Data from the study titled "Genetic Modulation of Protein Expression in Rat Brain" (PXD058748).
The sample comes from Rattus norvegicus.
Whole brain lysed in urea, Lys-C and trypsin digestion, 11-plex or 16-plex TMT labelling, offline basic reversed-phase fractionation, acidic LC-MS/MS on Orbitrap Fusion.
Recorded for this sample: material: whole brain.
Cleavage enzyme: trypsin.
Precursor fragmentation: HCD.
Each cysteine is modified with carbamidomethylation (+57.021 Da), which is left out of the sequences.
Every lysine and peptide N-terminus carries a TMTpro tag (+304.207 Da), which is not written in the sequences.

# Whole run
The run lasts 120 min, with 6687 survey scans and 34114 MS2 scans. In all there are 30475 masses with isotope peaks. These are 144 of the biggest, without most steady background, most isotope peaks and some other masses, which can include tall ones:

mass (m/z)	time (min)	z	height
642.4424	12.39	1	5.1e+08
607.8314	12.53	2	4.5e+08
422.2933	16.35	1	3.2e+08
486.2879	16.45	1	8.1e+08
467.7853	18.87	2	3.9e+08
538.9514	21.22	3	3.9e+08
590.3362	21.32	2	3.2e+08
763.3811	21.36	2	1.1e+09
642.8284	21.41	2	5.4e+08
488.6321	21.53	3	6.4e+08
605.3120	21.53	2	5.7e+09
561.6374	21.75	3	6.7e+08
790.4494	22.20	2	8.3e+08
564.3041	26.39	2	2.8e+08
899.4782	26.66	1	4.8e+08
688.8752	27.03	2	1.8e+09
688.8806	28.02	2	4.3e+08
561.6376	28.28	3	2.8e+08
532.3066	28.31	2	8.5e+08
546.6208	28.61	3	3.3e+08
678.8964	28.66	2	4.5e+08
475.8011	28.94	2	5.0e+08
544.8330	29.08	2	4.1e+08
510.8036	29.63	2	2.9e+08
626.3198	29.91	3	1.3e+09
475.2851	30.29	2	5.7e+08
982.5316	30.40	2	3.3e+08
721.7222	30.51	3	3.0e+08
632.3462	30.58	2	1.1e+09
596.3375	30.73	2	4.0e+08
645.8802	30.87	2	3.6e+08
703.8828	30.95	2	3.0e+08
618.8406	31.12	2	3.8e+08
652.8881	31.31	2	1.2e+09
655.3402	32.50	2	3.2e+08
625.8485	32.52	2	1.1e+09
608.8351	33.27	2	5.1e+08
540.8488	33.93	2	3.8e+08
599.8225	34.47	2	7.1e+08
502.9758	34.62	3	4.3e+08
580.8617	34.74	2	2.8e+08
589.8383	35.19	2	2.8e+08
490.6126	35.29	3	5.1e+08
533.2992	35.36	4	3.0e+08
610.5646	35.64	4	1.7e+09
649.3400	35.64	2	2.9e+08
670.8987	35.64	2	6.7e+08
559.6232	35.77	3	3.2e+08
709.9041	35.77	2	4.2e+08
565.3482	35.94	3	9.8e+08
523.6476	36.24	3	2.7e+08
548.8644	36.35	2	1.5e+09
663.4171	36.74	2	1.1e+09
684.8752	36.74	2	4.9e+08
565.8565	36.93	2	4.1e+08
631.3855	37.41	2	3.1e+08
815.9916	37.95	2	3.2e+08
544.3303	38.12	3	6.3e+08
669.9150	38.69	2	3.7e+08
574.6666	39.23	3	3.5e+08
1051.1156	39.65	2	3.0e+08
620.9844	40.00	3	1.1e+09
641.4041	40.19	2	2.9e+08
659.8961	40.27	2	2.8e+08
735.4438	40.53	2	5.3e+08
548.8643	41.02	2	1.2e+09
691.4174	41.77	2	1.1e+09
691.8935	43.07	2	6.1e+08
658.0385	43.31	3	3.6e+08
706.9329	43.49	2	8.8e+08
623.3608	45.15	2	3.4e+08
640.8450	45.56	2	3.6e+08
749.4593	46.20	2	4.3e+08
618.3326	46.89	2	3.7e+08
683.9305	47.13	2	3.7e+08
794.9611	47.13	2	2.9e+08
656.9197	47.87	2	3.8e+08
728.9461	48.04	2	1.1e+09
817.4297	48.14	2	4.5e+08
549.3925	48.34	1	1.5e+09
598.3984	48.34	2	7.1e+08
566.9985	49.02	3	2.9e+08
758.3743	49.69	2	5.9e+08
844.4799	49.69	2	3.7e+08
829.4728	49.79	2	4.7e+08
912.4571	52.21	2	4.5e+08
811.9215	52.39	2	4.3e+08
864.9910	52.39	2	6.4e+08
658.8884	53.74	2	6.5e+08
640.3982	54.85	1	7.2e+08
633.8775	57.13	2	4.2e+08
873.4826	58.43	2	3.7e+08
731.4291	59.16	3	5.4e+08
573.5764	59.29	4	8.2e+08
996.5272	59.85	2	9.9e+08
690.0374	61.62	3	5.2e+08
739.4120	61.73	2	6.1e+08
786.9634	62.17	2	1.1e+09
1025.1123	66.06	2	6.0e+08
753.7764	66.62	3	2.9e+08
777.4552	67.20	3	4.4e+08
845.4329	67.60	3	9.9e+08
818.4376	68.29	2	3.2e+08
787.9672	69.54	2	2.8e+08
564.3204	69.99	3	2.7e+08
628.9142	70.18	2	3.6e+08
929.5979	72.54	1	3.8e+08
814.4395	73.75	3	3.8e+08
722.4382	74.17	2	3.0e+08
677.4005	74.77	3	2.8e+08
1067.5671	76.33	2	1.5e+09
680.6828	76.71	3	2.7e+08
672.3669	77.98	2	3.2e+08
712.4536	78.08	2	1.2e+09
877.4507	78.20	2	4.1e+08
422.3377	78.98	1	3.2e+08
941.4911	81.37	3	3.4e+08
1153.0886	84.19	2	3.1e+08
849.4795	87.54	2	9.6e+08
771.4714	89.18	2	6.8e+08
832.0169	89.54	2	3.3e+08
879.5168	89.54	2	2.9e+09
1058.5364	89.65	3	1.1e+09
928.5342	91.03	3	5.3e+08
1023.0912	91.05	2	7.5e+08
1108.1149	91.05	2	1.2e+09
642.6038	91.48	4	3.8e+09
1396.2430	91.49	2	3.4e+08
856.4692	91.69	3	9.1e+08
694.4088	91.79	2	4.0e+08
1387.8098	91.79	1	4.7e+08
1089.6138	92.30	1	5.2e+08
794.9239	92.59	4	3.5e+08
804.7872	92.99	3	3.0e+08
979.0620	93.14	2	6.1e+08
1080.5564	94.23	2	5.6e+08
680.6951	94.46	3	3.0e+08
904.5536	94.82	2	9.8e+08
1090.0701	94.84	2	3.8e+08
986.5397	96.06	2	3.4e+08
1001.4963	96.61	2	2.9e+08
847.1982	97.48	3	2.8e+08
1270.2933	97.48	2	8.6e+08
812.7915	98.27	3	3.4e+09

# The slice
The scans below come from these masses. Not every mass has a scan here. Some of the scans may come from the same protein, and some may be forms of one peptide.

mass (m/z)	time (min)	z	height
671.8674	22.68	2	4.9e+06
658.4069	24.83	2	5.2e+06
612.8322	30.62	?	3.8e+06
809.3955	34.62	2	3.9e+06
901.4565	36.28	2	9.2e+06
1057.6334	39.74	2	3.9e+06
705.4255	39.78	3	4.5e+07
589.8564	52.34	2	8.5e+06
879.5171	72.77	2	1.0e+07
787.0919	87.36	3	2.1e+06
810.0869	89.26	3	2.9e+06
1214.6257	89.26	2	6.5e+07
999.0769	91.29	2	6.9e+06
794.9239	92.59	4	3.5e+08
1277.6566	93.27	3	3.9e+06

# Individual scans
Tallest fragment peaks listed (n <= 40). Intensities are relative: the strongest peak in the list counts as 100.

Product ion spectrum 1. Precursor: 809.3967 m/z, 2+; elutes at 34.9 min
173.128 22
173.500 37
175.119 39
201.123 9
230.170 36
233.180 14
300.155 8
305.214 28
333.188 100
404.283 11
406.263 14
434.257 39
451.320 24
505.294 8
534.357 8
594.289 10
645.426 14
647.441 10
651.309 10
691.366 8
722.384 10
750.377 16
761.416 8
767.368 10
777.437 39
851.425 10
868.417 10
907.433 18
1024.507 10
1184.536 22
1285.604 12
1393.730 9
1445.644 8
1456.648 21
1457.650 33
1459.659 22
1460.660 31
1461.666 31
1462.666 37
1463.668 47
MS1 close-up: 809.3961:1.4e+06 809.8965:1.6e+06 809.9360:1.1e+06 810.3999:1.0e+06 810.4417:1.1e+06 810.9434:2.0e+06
Best hit: ECGVTATFDASR, probability 0.99
From: Protein numb homolog (Numb, Q2LC84)
Labelled peaks:
* 175.119 = y1
* 305.214 = cleaved tag
* 333.188 = y3
* 406.263 = a1
* 434.257 = b1
* 594.289 = b2
* 651.309 = b3
* 722.384 = a4
* 750.377 = b4
* 767.368 = y7
* 851.425 = b5
* 868.417 = y8
* 1024.507 = y10
* 1184.536 = y11
* 1285.604 = b9

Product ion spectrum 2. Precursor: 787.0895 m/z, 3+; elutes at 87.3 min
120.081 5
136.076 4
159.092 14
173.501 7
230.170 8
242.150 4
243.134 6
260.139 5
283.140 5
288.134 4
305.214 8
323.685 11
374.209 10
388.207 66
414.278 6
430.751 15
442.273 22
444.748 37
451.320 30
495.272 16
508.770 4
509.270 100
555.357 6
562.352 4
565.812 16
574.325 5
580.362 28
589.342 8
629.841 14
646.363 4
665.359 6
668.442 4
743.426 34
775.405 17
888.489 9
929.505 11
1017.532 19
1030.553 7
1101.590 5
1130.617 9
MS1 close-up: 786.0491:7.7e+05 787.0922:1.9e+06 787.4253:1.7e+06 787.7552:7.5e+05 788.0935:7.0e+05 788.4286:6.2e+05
Best hit: HFGELEIQATWYEK, probability 0.99
From: Serine/threonine-protein kinase mTOR (Mtor, P42346)
Labelled peaks:
* 120.081 = imm(F)
* 136.076 = imm(Y)
* 159.092 = imm(W)
* 242.150 = internal IQ
* 243.134 = internal EL
* 260.139 = internal TW-CO
* 288.134 = internal TW
* 305.214 = cleaved tag
* 323.685 = b3^2
* 388.207 = b4^2
* 414.278 = a1
* 442.273 = b1
* 444.748 = b5^2
* 451.320 = y1
* 509.270 = b6^2
* 562.352 = y2-H2O
* 565.812 = b7^2
* 580.362 = y2
* 589.342 = b2
* 629.841 = b8^2
* 646.363 = b3
* 665.359 = b9^2
* 743.426 = y3
* 775.405 = b4
* 888.489 = b5
* 929.505 = y4
* 1017.532 = b6
* 1030.553 = y5
* 1101.590 = y6
* 1130.617 = b7

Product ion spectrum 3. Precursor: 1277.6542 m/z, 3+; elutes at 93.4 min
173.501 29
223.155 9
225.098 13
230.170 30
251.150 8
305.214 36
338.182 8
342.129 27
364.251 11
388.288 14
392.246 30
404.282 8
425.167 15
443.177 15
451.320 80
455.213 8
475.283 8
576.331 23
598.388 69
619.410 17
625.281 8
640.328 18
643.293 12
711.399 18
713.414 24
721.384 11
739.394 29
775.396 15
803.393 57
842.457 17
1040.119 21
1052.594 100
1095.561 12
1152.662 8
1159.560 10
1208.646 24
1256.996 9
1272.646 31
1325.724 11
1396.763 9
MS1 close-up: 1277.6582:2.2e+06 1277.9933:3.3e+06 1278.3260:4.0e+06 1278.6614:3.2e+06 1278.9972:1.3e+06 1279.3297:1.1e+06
Best hit: SM[+15.9949]TYPTTGIPEDTLSHIGNVASSVPLEDFK, probability 0.90
From: 2-oxoglutarate dehydrogenase-like, mitochondrial (Ogdhl, D3ZQD3)
Labelled peaks:
* 223.155 = internal HI-CO
* 225.098 = internal SH
* 251.150 = internal HI
* 305.214 = cleaved tag
* 338.182 = internal LSH
* 342.129 = internal PED
* 364.251 = a1
* 392.246 = b1
* 443.177 = internal PEDT
* 451.320 = y1
* 455.213 = internal IPED
* 475.283 = b2-CH4SO
* 576.331 = y7^2
* 598.388 = y2
* 640.328 = b3
* 643.293 = internal PEDTLS
* 713.414 = y3
* 739.394 = b4-CH4SO
* 775.396 = a4
* 803.393 = b4
* 842.457 = y4
* 1052.594 = y6
* 1095.561 = b8-CH4SO
* 1159.560 = b8
* 1208.646 = b9-CH4SO
* 1272.646 = b9
* 1325.724 = y9
* 1396.763 = y10

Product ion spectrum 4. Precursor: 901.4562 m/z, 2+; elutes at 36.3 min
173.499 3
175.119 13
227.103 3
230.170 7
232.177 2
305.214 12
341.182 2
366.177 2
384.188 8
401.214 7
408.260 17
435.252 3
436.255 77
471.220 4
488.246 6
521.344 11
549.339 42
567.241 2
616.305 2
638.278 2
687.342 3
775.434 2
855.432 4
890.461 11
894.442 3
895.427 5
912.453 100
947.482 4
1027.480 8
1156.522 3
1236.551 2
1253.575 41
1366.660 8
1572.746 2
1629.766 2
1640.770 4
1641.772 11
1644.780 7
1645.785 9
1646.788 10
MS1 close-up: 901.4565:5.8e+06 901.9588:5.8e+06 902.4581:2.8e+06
Best hit: MIPEDGPAAQSPER, probability 0.99
From: 2-oxoglutarate dehydrogenase-like, mitochondrial (Ogdhl, D3ZQD3)
Labelled peaks:
* 175.119 = y1
* 227.103 = internal PE
* 305.214 = cleaved tag
* 384.188 = y3-NH3
* 401.214 = y3
* 408.260 = a1
* 436.255 = b1
* 471.220 = y4-NH3
* 488.246 = y4
* 521.344 = a2
* 549.339 = b2
* 567.241 = internal PEDGPA
* 616.305 = y5
* 687.342 = y6
* 775.434 = b4
* 855.432 = y8
* 890.461 = b5
* 894.442 = y9-H2O
* 895.427 = y9-NH3
* 912.453 = y9
* 947.482 = b6
* 1027.480 = y10
* 1156.522 = y11
* 1236.551 = y12-NH3
* 1253.575 = y12
* 1366.660 = y13

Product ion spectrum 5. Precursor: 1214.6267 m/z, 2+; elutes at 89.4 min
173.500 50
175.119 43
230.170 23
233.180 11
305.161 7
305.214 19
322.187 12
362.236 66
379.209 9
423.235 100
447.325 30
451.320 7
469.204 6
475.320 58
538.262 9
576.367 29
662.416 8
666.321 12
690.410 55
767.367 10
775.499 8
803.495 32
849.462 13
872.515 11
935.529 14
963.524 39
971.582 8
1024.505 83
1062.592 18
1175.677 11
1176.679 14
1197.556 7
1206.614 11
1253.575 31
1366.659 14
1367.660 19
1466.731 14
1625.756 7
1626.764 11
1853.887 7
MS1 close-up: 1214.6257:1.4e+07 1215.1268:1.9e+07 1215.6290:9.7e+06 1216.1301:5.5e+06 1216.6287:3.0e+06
Best hit: GITNLCVIGGDGSLTGADTFR, probability 0.99
From: ATP-dependent 6-phosphofructokinase, muscle type (Pfkm, P47858)
Labelled peaks:
* 175.119 = y1
* 305.161 = y2-NH3
* 305.214 = cleaved tag
* 322.187 = y2
* 362.236 = b1
* 423.235 = y3
* 447.325 = a2
* 475.320 = b2
* 538.262 = y4
* 576.367 = b3
* 662.416 = a4
* 666.321 = y6
* 690.410 = b4
* 767.367 = y7
* 775.499 = a5
* 803.495 = b5
* 935.529 = a6
* 963.524 = b6
* 1024.505 = y10
* 1062.592 = b7
* 1175.677 = b8
* 1176.679 = b8 M+1
* 1253.575 = y13
* 1366.659 = y14
* 1367.660 = y14 M+1
* 1625.756 = y16
* 1626.764 = y16 M+1

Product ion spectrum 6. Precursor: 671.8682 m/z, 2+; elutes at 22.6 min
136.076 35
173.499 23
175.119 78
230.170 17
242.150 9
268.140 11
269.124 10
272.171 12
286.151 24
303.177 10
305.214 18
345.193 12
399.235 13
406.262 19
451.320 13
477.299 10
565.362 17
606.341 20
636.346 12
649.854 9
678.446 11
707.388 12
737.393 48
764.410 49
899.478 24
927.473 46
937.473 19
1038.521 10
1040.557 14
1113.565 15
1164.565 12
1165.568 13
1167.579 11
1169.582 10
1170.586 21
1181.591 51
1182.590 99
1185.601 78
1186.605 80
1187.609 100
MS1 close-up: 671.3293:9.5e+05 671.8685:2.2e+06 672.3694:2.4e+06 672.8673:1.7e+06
Best hit: TAETGYIQR, probability 0.99
From: DNA-directed RNA polymerase subunit (Polr2a, D4A5A6)
Labelled peaks:
* 136.076 = imm(Y)
* 175.119 = y1
* 286.151 = y2-NH3
* 303.177 = y2
* 305.214 = cleaved tag
* 399.235 = y3-NH3
* 406.262 = b1
* 477.299 = b2
* 606.341 = b3
* 636.346 = y5
* 707.388 = b4
* 737.393 = y6
* 764.410 = b5
* 899.478 = a6
* 927.473 = b6
* 937.473 = y8
* 1040.557 = b7

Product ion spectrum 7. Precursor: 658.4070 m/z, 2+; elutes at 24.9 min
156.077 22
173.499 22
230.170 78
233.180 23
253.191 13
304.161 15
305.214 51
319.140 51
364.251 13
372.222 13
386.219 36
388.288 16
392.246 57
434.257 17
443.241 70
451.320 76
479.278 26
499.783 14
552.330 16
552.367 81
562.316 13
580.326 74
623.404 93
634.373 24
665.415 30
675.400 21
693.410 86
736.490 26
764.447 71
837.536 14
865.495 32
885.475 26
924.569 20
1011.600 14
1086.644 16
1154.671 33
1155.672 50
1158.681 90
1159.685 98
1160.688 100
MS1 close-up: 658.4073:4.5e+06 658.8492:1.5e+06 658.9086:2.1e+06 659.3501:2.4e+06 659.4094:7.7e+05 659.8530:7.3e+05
Best hit: SSTIATK, probability 0.99
From: Tenascin (Tnc, A0A8I6ARC1)
Labelled peaks:
* 305.214 = cleaved tag
* 364.251 = a1
* 392.246 = b1
* 451.320 = y1
* 479.278 = b2
* 552.330 = a3
* 552.367 = y2
* 562.316 = b3-H2O
* 580.326 = b3
* 623.404 = y3
* 665.415 = a4
* 675.400 = b4-H2O
* 693.410 = b4
* 736.490 = y4
* 764.447 = b5
* 837.536 = y5
* 865.495 = b6
* 924.569 = y6

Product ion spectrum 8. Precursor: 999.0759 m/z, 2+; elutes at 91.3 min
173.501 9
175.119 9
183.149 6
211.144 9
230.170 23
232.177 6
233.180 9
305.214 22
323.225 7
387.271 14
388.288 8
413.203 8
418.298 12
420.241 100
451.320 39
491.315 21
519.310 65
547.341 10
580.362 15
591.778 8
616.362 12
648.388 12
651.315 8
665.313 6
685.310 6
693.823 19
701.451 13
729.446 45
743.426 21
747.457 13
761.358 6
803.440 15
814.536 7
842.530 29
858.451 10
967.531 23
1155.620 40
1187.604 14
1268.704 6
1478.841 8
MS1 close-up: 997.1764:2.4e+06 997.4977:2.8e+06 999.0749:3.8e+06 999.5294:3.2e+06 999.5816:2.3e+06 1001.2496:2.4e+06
Best hit: DVPLLPSLDYEK, probability 0.99
From: LisH domain-containing protein ARMC9 (Armc9, A1A5P5)
Labelled peaks:
* 183.149 = internal PL-CO
* 211.144 = internal PL
* 305.214 = cleaved tag
* 413.203 = internal PSLD
* 420.241 = b1
* 451.320 = y1
* 491.315 = a2
* 519.310 = b2
* 580.362 = y2
* 616.362 = b3
* 701.451 = a4
* 729.446 = b4
* 743.426 = y3
* 814.536 = a5
* 842.530 = b5
* 858.451 = y4
* 1155.620 = y7
* 1268.704 = y8
* 1478.841 = y10

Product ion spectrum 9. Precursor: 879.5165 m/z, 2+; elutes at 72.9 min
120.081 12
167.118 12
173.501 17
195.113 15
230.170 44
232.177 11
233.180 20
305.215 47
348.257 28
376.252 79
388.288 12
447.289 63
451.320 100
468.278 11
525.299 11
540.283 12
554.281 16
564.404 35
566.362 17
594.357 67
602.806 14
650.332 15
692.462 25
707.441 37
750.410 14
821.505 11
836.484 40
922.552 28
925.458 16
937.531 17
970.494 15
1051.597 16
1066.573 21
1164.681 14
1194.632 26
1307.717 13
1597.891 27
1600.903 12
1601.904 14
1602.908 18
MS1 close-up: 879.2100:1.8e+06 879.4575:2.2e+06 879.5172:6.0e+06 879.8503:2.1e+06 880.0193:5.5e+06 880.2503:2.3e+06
Best hit: AAFLETEQLK, probability 0.99
From: CD166 antigen (Alcam, O35112)
Labelled peaks:
* 120.081 = imm(F)
* 305.215 = cleaved tag
* 348.257 = a1
* 376.252 = b1
* 447.289 = b2
* 451.320 = y1
* 564.404 = y2
* 566.362 = a3
* 594.357 = b3
* 692.462 = y3
* 707.441 = b4
* 821.505 = y4
* 836.484 = b5
* 922.552 = y5
* 937.531 = b6
* 1051.597 = y6
* 1066.573 = b7
* 1164.681 = y7
* 1194.632 = b8
* 1307.717 = b9

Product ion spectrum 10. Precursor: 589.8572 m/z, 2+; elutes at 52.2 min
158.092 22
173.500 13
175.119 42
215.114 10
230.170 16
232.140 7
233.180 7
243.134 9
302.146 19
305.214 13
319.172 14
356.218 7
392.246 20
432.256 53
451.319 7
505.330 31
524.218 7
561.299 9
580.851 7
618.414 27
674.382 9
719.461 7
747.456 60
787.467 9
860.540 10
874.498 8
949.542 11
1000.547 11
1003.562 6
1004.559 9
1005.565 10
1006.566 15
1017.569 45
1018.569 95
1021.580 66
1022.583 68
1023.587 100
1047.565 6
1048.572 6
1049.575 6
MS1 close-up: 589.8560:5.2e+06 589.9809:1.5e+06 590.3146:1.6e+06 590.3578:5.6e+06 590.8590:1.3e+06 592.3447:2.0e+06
Best hit: SLLEISGR, probability 0.99
From: MTOR-associated protein MEAK7 (Meak7, A0ABK0LQB5)
Labelled peaks:
* 158.092 = y1-NH3
* 175.119 = y1
* 215.114 = y2-NH3
* 232.140 = y2
* 302.146 = y3-NH3
* 305.214 = cleaved tag
* 319.172 = y3
* 356.218 = internal LLE
* 392.246 = b1
* 432.256 = y4
* 505.330 = b2
* 561.299 = y5
* 580.851 = precursor-H2O^2
* 618.414 = b3
* 674.382 = y6
* 719.461 = a4
* 747.456 = b4
* 787.467 = y7
* 860.540 = b5

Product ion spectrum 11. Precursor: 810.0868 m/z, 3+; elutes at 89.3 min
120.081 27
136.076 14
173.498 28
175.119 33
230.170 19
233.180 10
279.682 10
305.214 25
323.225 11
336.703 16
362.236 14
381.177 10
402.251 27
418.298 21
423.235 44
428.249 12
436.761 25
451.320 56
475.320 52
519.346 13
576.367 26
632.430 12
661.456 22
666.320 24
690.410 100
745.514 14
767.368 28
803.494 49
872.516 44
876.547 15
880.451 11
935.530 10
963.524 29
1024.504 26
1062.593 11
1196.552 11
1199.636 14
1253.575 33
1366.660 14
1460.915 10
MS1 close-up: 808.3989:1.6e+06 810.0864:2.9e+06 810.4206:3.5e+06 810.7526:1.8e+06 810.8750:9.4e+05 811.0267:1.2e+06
Same neutral mass as scan 5, in a different charge state and at about the same time. The peaks in common include that scan's b7, y1, y3, y6, y7, y10, y13 and y14.
Best hit: GITNLCVIGGDGSLTGADTFR, probability 0.99
From: ATP-dependent 6-phosphofructokinase, muscle type (Pfkm, P47858)
Labelled peaks:
* 120.081 = imm(F)
* 175.119 = y1
* 305.214 = cleaved tag
* 362.236 = b1
* 423.235 = y3
* 475.320 = b2
* 576.367 = b3
* 666.320 = y6
* 690.410 = b4
* 767.368 = y7
* 803.494 = b5
* 880.451 = y8
* 935.530 = a6
* 963.524 = b6
* 1024.504 = y10
* 1062.593 = b7
* 1196.552 = y12
* 1253.575 = y13
* 1366.660 = y14

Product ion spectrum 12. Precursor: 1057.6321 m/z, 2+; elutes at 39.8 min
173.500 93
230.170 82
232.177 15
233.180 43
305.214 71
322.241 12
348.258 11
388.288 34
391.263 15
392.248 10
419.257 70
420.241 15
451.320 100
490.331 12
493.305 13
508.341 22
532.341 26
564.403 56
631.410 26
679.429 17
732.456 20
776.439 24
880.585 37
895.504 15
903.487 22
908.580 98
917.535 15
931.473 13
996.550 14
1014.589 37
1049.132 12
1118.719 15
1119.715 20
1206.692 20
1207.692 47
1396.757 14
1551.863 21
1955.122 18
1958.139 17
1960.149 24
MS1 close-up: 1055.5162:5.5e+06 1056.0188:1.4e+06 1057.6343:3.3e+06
Best hit: NGKPITSEDIK, probability 0.99
From: ATP-dependent 6-phosphofructokinase, muscle type (Pfkm, P47858)
Labelled peaks:
* 305.214 = cleaved tag
* 391.263 = a1
* 419.257 = b1
* 451.320 = y1
* 564.403 = y2
* 679.429 = y3
* 880.585 = a3
* 895.504 = y5
* 908.580 = b3
* 996.550 = y6
* 1118.719 = b5
* 1119.715 = b5 M+1
* 1206.692 = y8

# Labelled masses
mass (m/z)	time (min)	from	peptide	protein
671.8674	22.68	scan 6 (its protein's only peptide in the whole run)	TAETGYIQR	Polr2a (rests on one peptide)
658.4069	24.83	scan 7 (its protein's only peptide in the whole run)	SSTIATK	Tnc (rests on one peptide)
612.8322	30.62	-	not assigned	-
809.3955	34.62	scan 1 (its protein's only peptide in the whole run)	ECGVTATFDASR	Numb (rests on one peptide)
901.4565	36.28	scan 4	MIPEDGPAAQSPER	Ogdhl
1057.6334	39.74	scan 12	NGKPITSEDIK	Pfkm
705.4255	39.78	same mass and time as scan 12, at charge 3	NGKPITSEDIK	Pfkm
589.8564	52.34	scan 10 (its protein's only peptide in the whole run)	SLLEISGR	Meak7 (rests on one peptide)
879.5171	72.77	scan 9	AAFLETEQLK	Alcam
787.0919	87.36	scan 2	HFGELEIQATWYEK	Mtor
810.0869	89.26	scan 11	GITNLCVIGGDGSLTGADTFR	Pfkm
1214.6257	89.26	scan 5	GITNLCVIGGDGSLTGADTFR	Pfkm
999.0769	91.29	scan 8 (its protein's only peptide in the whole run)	DVPLLPSLDYEK	Armc9 (rests on one peptide)
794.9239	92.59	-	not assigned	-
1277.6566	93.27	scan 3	SM[+15.9949]TYPTTGIPEDTLSHIGNVASSVPLEDFK	Ogdhl

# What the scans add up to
- Scans 3 and 4: 2 peptides of 2-oxoglutarate dehydrogenase-like, mitochondrial (Ogdhl, D3ZQD3). These scans cover residues 588-617 and 870-883 of its 1010 residues.
- Scans 5, 11 and 12: 2 peptides of ATP-dependent 6-phosphofructokinase, muscle type (Pfkm, P47858). These scans cover residues 109-129 and 270-280 of its 780 residues.